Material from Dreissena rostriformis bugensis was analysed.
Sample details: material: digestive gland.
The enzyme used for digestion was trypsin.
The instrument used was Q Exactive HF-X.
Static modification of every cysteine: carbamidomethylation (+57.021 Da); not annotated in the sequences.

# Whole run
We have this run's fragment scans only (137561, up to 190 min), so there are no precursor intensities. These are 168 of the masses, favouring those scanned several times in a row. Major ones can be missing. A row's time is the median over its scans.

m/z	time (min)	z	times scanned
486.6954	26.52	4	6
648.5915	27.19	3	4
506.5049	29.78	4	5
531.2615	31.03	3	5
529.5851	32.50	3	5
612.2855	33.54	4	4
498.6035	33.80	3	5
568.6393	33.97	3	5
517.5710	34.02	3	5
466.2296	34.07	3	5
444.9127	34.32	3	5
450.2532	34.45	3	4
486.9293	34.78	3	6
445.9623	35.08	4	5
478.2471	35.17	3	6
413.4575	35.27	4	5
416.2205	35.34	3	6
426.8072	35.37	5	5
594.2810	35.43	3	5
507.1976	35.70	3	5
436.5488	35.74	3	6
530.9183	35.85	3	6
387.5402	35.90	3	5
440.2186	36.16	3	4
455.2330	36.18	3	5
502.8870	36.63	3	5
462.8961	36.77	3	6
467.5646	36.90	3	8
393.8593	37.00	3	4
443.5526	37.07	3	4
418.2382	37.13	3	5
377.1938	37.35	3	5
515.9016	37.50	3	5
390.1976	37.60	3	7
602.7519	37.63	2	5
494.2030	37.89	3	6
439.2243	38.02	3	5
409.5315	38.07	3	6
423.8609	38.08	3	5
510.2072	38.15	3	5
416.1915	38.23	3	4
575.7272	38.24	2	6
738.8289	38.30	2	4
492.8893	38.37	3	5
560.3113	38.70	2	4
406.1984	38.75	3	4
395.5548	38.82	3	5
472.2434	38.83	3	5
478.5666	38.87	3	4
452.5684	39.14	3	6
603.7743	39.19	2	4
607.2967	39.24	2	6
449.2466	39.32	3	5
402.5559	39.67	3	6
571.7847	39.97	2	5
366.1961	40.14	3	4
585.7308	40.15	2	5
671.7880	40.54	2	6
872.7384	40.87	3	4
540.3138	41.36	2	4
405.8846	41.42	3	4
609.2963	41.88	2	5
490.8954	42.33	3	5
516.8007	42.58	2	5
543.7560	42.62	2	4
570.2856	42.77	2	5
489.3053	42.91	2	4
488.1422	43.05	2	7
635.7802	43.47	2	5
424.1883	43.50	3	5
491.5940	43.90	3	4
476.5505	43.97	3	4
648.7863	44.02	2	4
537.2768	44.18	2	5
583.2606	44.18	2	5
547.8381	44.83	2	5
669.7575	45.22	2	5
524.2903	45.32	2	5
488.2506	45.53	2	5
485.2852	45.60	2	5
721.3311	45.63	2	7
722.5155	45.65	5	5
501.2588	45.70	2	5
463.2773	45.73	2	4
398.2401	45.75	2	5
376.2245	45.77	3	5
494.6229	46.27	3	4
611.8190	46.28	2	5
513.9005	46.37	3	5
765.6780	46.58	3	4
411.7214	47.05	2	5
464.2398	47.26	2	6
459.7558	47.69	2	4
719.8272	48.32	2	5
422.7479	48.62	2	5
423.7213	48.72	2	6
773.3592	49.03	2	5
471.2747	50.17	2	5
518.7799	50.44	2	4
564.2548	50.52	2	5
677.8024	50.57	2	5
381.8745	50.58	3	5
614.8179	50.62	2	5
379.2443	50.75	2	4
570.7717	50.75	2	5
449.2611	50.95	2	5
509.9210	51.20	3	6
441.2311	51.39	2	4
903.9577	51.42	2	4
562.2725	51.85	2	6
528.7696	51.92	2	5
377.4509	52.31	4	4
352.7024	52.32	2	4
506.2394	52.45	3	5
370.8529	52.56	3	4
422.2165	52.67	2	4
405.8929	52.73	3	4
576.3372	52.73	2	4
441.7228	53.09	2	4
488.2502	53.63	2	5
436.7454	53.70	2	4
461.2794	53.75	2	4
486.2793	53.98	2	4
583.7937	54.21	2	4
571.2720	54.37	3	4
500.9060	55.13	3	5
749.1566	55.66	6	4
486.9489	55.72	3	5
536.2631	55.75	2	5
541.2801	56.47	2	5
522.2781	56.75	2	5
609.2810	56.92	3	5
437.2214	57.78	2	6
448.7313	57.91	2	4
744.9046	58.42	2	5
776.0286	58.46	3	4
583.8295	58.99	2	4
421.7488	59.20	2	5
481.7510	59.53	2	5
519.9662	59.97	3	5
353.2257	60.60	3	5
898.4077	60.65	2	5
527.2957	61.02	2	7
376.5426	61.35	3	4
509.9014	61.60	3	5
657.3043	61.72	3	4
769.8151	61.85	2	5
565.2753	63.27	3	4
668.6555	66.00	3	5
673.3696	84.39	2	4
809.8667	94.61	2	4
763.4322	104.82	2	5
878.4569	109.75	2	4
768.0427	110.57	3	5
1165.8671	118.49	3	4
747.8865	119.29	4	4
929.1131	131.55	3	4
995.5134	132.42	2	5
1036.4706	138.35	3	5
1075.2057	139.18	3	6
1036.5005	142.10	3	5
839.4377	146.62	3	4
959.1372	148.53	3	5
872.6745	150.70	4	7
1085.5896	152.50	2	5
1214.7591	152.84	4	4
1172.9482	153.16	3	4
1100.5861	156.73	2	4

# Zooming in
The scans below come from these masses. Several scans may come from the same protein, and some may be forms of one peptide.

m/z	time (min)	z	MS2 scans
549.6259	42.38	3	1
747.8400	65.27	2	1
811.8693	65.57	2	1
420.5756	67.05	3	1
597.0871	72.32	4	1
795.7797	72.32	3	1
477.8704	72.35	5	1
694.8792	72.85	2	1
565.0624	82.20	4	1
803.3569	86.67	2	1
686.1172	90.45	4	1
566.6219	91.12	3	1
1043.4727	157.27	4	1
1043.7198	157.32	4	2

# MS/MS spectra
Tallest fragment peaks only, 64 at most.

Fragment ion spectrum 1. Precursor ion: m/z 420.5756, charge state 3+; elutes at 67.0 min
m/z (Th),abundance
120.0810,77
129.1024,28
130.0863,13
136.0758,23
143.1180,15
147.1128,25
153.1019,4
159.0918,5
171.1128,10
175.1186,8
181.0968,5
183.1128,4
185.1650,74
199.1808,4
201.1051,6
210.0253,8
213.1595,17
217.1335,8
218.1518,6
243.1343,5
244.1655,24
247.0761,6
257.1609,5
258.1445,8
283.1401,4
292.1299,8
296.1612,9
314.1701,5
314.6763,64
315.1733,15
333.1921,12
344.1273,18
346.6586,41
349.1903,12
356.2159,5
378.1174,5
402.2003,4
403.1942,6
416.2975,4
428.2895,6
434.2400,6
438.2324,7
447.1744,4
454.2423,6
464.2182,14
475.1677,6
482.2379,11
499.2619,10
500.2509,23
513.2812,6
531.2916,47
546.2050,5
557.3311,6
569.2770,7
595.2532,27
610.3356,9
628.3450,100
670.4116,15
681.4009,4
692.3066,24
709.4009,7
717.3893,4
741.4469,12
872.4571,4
Peaks accounted for: 147.1128 is y1; 438.2324 is y3; 709.4009 is b6; 129.1024 is y1-H2O; 130.0863 is y1-NH3; 257.1609 is y2-H2O; 258.1445 is y2-NH3; 681.4009 is a6; 136.0758 is imm. Y
Proposed peptides:
1) LNLRDPIYQK: 60%
From: S-adenosylmethionine synthase (DPMN_024154, A0A9D4RC16, Dreissena polymorpha), if the peptide is right

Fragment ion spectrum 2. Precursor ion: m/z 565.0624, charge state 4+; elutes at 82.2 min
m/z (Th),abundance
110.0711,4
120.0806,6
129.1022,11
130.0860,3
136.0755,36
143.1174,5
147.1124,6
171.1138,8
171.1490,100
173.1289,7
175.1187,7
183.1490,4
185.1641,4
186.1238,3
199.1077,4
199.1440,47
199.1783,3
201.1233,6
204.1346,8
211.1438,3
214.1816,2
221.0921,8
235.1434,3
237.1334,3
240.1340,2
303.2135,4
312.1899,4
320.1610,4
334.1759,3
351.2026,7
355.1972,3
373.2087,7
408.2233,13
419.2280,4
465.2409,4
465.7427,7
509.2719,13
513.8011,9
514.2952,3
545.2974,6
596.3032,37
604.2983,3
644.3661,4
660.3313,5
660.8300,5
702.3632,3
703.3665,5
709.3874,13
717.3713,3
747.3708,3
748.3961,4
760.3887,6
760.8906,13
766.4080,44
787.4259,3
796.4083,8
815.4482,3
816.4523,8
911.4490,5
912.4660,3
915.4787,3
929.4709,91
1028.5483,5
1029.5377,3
Peaks accounted for: 175.1187 is y1; 545.2974 is y4; 644.3661 is y5; 373.2087 is y6++; 237.1334 is b2; 796.4083 is y14-NH3++; 419.2280 is b4-H2O; 748.3961 is b14-NH3++; 912.4660 is b17-H2O++; 110.0711 is imm. H
Proposed peptides:
1) VHTVVISVQHSPDITVEQLR: 90%
From: S-adenosylmethionine synthase (DPMN_024154, A0A9D4RC16, Dreissena polymorpha)

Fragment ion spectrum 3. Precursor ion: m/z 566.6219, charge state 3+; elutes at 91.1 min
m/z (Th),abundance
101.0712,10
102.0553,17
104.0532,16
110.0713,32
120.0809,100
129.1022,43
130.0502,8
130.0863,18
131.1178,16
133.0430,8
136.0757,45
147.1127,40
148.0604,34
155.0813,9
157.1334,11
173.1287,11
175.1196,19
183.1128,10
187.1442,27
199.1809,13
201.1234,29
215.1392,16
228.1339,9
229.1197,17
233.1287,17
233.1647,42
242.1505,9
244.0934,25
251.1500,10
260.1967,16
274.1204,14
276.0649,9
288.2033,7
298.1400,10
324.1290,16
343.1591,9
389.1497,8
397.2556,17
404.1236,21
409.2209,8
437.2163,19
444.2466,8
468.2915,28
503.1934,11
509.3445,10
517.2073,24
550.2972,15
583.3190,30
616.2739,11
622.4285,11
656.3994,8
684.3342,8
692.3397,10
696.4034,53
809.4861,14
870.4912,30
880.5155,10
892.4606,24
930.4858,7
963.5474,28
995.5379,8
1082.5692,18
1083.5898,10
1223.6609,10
Peaks accounted for: 147.1127 is y1; 260.1967 is y2; 397.2556 is y3; 468.2915 is y4; 583.3190 is y5; 696.4034 is y6; 809.4861 is y7; 880.5155 is y8; 274.1204 is b2; 389.1497 is b3; 517.2073 is b4; 616.2739 is b5; 129.1022 is y1-H2O; 130.0863 is y1-NH3; 324.1290 is int. DAH; 343.1591 is int. DQV; 404.1236 is int. CDQ; 437.2163 is int. LDAH; 503.1934 is int. CDQV; 101.0712 is imm. Q; 110.0713 is imm. H; 133.0430 is imm. C(cam)
Proposed peptides:
1) ICDQVSDAILDAHLK: 99%
From: S-adenosylmethionine synthase (DPMN_024154, A0A9D4RC16, Dreissena polymorpha)

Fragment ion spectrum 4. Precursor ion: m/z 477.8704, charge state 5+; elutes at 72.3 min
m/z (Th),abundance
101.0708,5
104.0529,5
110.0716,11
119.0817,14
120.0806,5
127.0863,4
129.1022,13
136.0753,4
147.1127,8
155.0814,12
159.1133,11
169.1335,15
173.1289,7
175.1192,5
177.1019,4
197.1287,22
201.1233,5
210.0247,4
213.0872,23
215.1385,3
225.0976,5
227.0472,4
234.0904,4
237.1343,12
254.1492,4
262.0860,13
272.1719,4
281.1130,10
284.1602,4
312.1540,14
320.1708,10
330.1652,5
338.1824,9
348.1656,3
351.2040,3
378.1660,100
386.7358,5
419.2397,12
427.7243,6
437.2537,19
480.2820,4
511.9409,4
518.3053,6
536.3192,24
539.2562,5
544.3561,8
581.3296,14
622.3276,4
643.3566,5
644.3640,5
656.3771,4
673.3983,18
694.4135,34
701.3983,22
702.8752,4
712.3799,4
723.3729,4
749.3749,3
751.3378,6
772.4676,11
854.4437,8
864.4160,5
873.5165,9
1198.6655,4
Compared with scan 2, the neutral mass is about 128.10 Da heavier. The peaks in common include that scan's b2. Shifted by that mass: scan 2's y4 to 673.3983 (y5 here), y5 to 772.4676 (y6 here).
Peaks accounted for: 147.1127 is y1; 544.3561 is y4; 673.3983 is y5; 772.4676 is y6; 386.7358 is y6++; 873.5165 is y7; 643.3566 is y11++; 237.1343 is b2; 338.1824 is b3; 437.2537 is b4; 536.3192 is b5; 129.1022 is y1-H2O; 656.3771 is y5-NH3; 320.1708 is b3-H2O; 419.2397 is b4-H2O; 518.3053 is b5-H2O; 312.1540 is int. DIT-H2O; 330.1652 is int. DIT; 101.0708 is imm. Q; 110.0716 is imm. H
Proposed peptides:
1) VHTVVISVQHSPDITVEQLRK: 99%
From: S-adenosylmethionine synthase (DPMN_024154, A0A9D4RC16, Dreissena polymorpha)

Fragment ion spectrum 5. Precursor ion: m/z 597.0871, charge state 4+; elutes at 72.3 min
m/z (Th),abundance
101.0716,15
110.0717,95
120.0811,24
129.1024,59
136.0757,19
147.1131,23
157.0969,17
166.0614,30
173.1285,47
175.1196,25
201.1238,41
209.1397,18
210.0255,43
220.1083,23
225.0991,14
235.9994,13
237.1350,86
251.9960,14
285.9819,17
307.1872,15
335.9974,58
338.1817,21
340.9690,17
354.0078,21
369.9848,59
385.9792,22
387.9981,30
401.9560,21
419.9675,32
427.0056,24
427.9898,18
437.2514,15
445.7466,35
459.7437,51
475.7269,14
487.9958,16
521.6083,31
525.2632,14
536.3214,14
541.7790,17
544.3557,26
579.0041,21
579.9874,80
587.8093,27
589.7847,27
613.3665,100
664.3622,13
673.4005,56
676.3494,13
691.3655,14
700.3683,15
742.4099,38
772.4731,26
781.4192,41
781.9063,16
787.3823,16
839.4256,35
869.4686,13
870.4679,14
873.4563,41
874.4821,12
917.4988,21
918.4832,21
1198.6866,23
Same neutral mass as scan 4, at another charge and at about the same time. Recurring here: scan 4's b2, b3, b4, b5, y1, y4, y5 and y6.
Peaks accounted for: 147.1131 is y1; 544.3557 is y4; 673.4005 is y5; 772.4731 is y6; 1198.6866 is y10; 237.1350 is b2; 338.1817 is b3; 437.2514 is b4; 536.3214 is b5; 700.3683 is b13++; 129.1024 is y1-H2O; 691.3655 is b13-H2O++; 209.1397 is a2; 101.0716 is imm. Q; 110.0717 is imm. H
Proposed peptides:
1) VHTVVISVQHSPDITVEQLRK: 99%
From: S-adenosylmethionine synthase (DPMN_024154, A0A9D4RC16, Dreissena polymorpha)

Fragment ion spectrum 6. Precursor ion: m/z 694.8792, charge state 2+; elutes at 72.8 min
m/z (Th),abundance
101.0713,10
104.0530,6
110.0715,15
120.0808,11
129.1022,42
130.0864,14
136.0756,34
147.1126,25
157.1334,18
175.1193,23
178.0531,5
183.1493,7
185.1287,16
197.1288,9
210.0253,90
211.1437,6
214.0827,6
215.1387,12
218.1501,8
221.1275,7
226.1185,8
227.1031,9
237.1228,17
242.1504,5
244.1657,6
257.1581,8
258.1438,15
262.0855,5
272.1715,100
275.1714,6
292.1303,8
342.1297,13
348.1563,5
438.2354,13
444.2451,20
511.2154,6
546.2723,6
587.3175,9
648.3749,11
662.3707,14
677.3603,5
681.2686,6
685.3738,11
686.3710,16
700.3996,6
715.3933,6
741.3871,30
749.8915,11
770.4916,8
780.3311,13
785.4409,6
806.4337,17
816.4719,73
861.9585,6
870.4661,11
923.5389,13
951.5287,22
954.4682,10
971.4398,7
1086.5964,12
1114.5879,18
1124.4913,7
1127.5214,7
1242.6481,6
Peaks accounted for: 147.1126 is y1; 275.1714 is y2; 438.2354 is y3; 648.3749 is y5; 741.3871 is b6; 951.5287 is b8; 1114.5879 is b9; 1242.6481 is b10; 129.1022 is y1-H2O; 130.0864 is y1-NH3; 258.1438 is y2-NH3; 215.1387 is a2; 1086.5964 is a9; 686.3710 is parent-NH3++; 101.0713 is imm. Q; 136.0756 is imm. Y
Proposed peptides:
1) D[+14.0157]LNLRDPIYQK: 15%
2) DLNLRD[+14.0157]PIYQK: 15%
3) DLNLR[+14.0157]DPIYQK: 5%
Same sequence; the site is what is uncertain.
From: S-adenosylmethionine synthase (DPMN_024154, A0A9D4RC16, Dreissena polymorpha), if the peptide is right

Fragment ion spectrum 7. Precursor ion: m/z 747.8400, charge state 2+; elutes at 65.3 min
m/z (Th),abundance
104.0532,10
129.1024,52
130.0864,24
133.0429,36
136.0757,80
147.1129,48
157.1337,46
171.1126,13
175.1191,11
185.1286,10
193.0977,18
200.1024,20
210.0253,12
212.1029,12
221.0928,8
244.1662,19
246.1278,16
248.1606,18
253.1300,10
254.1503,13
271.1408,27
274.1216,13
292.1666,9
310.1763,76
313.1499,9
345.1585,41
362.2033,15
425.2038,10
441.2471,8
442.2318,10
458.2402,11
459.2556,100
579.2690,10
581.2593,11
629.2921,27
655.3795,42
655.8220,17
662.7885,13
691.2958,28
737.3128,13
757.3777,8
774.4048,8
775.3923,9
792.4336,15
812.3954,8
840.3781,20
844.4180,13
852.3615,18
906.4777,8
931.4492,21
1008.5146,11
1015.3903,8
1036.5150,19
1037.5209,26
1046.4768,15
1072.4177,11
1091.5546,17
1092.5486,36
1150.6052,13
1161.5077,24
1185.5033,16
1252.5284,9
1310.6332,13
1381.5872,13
Peaks accounted for: 147.1129 is y1; 310.1763 is y2; 425.2038 is y3; 629.2921 is y5; 844.4180 is y7; 931.4492 is y8; 1046.4768 is y9; 1161.5077 is y10; 581.2593 is y10++; 662.7885 is y11++; 1381.5872 is y12; 691.2958 is y12++; 171.1126 is b2; 1185.5033 is b11; 129.1024 is y1-H2O; 130.0864 is y1-NH3; 292.1666 is y2-H2O; 136.0757 is imm. Y
Proposed peptides:
1) IGYDDSSKGFDYK: 99%
From: S-adenosylmethionine synthase (DPMN_024154, A0A9D4RC16, Dreissena polymorpha)

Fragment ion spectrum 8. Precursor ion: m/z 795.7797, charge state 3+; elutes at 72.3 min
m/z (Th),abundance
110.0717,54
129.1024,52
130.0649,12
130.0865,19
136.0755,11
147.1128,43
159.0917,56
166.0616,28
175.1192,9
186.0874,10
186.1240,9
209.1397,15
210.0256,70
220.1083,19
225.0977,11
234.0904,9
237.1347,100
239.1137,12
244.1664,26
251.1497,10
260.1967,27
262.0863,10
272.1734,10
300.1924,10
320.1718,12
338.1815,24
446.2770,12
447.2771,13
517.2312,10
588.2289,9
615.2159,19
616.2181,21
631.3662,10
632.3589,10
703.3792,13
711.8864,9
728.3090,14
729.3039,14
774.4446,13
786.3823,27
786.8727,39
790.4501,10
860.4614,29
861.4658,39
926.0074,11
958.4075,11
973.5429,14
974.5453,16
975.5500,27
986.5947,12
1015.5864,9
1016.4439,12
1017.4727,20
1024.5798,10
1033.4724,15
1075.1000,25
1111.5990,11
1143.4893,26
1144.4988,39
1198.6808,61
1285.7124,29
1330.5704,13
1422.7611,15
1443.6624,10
Same neutral mass as scan 4, in a different charge state and at about the same time. Recurring here: that scan's b2, b3 and y1.
Peaks accounted for: 147.1128 is y1; 986.5947 is y8; 1198.6808 is y10; 1285.7124 is y11; 1422.7611 is y12; 711.8864 is y12++; 1024.5798 is y18++; 1075.1000 is y19++; 237.1347 is b2; 338.1815 is b3; 129.1024 is y1-H2O; 130.0865 is y1-NH3; 703.3792 is y12-NH3++; 860.4614 is y15-NH3++; 1015.5864 is y18-H2O++; 320.1718 is b3-H2O; 1111.5990 is b20-NH3++; 209.1397 is a2; 300.1924 is int. TVV; 110.0717 is imm. H
Proposed peptides:
1) VHTVVISVQHSPDITVEQLRK: 90%
From: S-adenosylmethionine synthase (DPMN_024154, A0A9D4RC16, Dreissena polymorpha)

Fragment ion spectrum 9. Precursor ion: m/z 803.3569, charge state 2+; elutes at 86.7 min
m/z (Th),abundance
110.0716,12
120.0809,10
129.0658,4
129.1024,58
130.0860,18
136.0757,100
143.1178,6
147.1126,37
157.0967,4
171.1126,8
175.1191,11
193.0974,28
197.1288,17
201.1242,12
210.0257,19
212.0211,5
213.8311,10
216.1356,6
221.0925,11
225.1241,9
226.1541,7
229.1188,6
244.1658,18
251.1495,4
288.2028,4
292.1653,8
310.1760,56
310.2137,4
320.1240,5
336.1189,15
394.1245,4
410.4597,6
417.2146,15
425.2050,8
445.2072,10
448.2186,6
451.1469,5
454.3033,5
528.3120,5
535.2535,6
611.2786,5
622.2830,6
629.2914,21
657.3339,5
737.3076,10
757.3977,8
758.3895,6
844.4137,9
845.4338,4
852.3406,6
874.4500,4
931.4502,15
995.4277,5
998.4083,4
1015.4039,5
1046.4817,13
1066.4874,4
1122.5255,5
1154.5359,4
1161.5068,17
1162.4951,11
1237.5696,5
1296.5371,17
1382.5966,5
Against scan 7, this peptide measures about 111.03 Da heavier. Shared peaks include that scan's y1, y2, y3, y5, y7, y8, y9 and y10. Shifted by that mass: that scan's b11 to 1296.5371 (b12 here).
Peaks accounted for: 147.1126 is y1; 310.1760 is y2; 425.2050 is y3; 629.2914 is y5; 844.4137 is y7; 931.4502 is y8; 1046.4817 is y9; 1161.5068 is y10; 225.1241 is b2; 445.2072 is b4; 1296.5371 is b12; 129.1024 is y1-H2O; 130.0860 is y1-NH3; 292.1653 is y2-H2O; 611.2786 is y5-H2O; 197.1288 is a2; 417.2146 is a4; 143.1178 is int. IG-CO; 171.1126 is int. IG; 193.0974 is int. GY-CO; 216.1356 is int. SK; 221.0925 is int. GY; 320.1240 is int. GFD; 336.1189 is int. GYD; 394.1245 is int. YDD; 448.2186 is int. KGFD; 451.1469 is int. GYDD; 120.0809 is imm. F; 136.0757 is imm. Y
Proposed peptides:
1) [-17.0265]-QIGYDDSSKGFDYK: 99%
From: S-adenosylmethionine synthase (DPMN_024154, A0A9D4RC16, Dreissena polymorpha)

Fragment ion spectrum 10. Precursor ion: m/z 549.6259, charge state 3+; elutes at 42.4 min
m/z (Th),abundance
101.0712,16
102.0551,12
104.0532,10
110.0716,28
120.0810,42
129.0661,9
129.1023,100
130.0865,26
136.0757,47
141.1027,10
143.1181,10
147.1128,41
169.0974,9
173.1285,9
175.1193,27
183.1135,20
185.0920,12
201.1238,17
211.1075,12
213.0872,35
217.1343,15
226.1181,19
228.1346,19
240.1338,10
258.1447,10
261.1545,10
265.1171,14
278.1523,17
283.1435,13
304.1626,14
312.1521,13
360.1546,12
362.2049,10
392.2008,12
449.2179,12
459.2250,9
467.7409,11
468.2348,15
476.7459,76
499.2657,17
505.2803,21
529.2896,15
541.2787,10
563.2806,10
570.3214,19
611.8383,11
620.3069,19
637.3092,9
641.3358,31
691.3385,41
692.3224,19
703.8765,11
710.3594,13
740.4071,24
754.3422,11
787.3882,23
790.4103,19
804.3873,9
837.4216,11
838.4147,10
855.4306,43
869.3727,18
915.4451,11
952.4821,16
Peaks accounted for: none made
Proposed peptides: not identified

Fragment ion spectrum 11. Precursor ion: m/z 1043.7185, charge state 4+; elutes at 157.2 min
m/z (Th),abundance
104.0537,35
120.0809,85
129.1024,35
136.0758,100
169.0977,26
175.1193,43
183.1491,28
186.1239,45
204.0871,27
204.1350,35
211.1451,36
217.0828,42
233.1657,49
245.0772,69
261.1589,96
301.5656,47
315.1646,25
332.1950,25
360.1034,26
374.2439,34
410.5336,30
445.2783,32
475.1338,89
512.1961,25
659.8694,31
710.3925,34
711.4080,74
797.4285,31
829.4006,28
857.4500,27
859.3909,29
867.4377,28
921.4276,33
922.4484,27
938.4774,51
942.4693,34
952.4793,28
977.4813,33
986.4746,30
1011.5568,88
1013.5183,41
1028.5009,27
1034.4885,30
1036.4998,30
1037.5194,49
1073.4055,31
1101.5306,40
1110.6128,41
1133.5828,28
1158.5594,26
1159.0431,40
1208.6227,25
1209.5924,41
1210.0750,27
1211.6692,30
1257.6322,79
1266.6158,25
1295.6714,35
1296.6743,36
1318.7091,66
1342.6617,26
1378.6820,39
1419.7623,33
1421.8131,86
Peaks accounted for: 332.1950 is y3; 445.2783 is y4; 710.3925 is y6; 797.4285 is y7; 829.4006 is y22+++; 245.0772 is b2; 360.1034 is b3; 475.1338 is b4; 1073.4055 is b11; 129.1024 is y1-H2O; 315.1646 is y3-NH3; 217.0828 is a2; 104.0537 is imm. M; 120.0809 is imm. F; 136.0758 is imm. Y
Proposed peptides:
1) DEDDIGAGDQGLMFGYATDETEECMPLTVVLSHQLNAK via the M+2 peak: 55%
From: S-adenosylmethionine synthase (DPMN_024154, A0A9D4RC16, Dreissena polymorpha), if the peptide is right

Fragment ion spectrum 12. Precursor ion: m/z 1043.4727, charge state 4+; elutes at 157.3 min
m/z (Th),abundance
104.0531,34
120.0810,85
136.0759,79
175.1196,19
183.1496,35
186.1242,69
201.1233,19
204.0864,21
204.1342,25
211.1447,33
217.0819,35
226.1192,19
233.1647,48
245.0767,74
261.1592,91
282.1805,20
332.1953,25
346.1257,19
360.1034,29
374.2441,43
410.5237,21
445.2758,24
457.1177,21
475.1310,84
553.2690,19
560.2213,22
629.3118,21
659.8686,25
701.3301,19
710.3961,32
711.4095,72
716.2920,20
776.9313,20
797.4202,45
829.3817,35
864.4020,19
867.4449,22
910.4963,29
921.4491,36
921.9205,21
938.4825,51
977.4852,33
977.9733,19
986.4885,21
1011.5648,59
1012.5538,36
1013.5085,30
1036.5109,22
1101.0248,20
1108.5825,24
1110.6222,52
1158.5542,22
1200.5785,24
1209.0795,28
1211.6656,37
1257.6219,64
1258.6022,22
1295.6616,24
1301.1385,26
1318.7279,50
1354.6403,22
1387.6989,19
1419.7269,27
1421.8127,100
Peaks accounted for: 332.1953 is y3; 445.2758 is y4; 710.3961 is y6; 797.4202 is y7; 910.4963 is y8; 245.0767 is b2; 360.1034 is b3; 475.1310 is b4; 201.1233 is y2-NH3; 457.1177 is b4-H2O; 217.0819 is a2; 346.1257 is int. TDE; 104.0531 is imm. M; 120.0810 is imm. F; 136.0759 is imm. Y
Proposed peptides:
1) DEDDIGAGDQGLMFGYATDETEECMPLTVVLSHQLNAK via the M+1 peak: 60%
From: S-adenosylmethionine synthase (DPMN_024154, A0A9D4RC16, Dreissena polymorpha), if the peptide is right

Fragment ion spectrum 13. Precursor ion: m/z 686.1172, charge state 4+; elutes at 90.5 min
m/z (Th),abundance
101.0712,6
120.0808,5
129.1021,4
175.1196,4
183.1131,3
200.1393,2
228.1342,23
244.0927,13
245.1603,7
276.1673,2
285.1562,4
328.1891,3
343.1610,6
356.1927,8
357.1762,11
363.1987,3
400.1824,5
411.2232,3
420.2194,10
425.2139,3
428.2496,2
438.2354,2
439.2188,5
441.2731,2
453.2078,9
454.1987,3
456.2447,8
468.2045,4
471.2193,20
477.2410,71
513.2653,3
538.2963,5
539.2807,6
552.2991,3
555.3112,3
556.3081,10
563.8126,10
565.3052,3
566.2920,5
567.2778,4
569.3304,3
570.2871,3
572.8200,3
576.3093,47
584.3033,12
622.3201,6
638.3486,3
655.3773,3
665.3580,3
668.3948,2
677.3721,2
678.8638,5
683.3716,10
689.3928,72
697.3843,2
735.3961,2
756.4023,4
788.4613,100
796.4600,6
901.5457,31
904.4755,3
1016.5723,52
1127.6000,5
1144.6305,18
Peaks accounted for: 904.4755 is y9; 565.3052 is y11++; 622.3201 is y13++; 678.8638 is y14++; 735.3961 is y15++; 756.4023 is b6; 129.1021 is y1-H2O; 101.0712 is imm. Q; 120.0808 is imm. F
Proposed peptides:
1) TIYHLQPSGQFIIGGPQSDAGLTGRK: 60%
From: S-adenosylmethionine synthase (DPMN_024154, A0A9D4RC16, Dreissena polymorpha), if the peptide is right
Another precursor seems to contribute: AGVQDIVLVGGSTR, charge 2, m/z 686.38; its peaks: 175.1196 is y1; 228.1342 is b3; 276.1673 is y2; 356.1927 is b4; 363.1987 is y3; 420.2194 is y4; 471.2193 is b5; 477.2410 is y5; 576.3093 is y6; 584.3033 is b6; 683.3716 is b7; 689.3928 is y7; 788.4613 is y8; 901.5457 is y9; 1016.5723 is y10; 1144.6305 is y11

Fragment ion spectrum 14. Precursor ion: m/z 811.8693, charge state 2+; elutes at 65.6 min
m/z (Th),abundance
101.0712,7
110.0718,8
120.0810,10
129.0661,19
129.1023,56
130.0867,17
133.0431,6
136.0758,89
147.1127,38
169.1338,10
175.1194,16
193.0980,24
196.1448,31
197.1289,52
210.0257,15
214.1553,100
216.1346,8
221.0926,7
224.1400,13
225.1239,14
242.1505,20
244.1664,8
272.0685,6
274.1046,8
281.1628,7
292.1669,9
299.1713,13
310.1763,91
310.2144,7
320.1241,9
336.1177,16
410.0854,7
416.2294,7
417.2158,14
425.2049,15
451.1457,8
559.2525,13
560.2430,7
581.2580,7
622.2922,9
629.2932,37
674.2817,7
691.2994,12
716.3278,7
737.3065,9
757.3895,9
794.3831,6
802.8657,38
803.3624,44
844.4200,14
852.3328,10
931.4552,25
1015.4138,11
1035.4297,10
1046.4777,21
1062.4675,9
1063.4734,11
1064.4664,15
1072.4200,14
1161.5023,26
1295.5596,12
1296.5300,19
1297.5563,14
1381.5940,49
Relative to scan 9, the neutral mass is about 17.02 Da heavier. Recurring here: scan 9's y1, y2, y3, y5, y7, y8, y9 and y10. Moved by the same mass: scan 9's b2 to 242.1505.
Peaks accounted for: 147.1127 is y1; 310.1763 is y2; 425.2049 is y3; 629.2932 is y5; 757.3895 is y6; 844.4200 is y7; 931.4552 is y8; 1046.4777 is y9; 1161.5023 is y10; 581.2580 is y10++; 1381.5940 is y12; 691.2994 is y12++; 242.1505 is b2; 299.1713 is b3; 129.1023 is y1-H2O; 130.0867 is y1-NH3; 292.1669 is y2-H2O; 224.1400 is b2-H2O; 225.1239 is b2-NH3; 281.1628 is b3-H2O; 559.2525 is b5-H2O; 674.2817 is b6-H2O; 1295.5596 is b12-H2O; 1296.5300 is b12-NH3; 101.0712 is a1; 214.1553 is a2; 802.8657 is parent-H2O++; 803.3624 is parent-NH3++; 193.0980 is int. GY-CO; 216.1346 is int. SK; 221.0926 is int. GY; 320.1241 is int. GFD; 336.1177 is int. GYD; 451.1457 is int. GYDD; 120.0810 is imm. F; 136.0758 is imm. Y
Proposed peptides:
1) QIGYDDSSKGFDYK: 99%
From: S-adenosylmethionine synthase (DPMN_024154, A0A9D4RC16, Dreissena polymorpha)

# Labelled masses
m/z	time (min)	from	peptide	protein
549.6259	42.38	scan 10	unknown	-
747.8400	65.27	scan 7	IGYDDSSKGFDYK	S-adenosylmethionine synthase (A0A9D4RC16)
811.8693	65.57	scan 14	QIGYDDSSKGFDYK	S-adenosylmethionine synthase (A0A9D4RC16)
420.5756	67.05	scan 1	LNLRDPIYQK (uncertain)	S-adenosylmethionine synthase (A0A9D4RC16), if the peptide is right
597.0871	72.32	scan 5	VHTVVISVQHSPDITVEQLRK	S-adenosylmethionine synthase (A0A9D4RC16)
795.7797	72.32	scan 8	VHTVVISVQHSPDITVEQLRK	S-adenosylmethionine synthase (A0A9D4RC16)
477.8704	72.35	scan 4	VHTVVISVQHSPDITVEQLRK	S-adenosylmethionine synthase (A0A9D4RC16)
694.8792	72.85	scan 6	D[+14.0157]LNLRDPIYQK (only a guess)	S-adenosylmethionine synthase (A0A9D4RC16), if the peptide is right
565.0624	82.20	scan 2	VHTVVISVQHSPDITVEQLR	S-adenosylmethionine synthase (A0A9D4RC16)
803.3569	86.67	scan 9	[-17.0265]-QIGYDDSSKGFDYK	S-adenosylmethionine synthase (A0A9D4RC16)
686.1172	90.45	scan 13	TIYHLQPSGQFIIGGPQSDAGLTGRK (uncertain)	S-adenosylmethionine synthase (A0A9D4RC16), if the peptide is right
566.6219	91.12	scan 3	ICDQVSDAILDAHLK	S-adenosylmethionine synthase (A0A9D4RC16)
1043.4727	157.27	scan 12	DEDDIGAGDQGLMFGYATDETEECMPLTVVLSHQLNAK via the M+1 peak (uncertain)	S-adenosylmethionine synthase (A0A9D4RC16), if the peptide is right
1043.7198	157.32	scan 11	DEDDIGAGDQGLMFGYATDETEECMPLTVVLSHQLNAK via the M+2 peak (uncertain)	S-adenosylmethionine synthase (A0A9D4RC16), if the peptide is right

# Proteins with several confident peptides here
- Scans 2, 3, 4, 5, 7, 8, 9 and 14: 5 peptides of S-adenosylmethionine synthase (DPMN_024154, A0A9D4RC16, Dreissena polymorpha). These scans cover residues 53-67, 109-122 and 220-240 of its 415 residues. Scans 1, 6, 11, 12 and 13 may belong here too.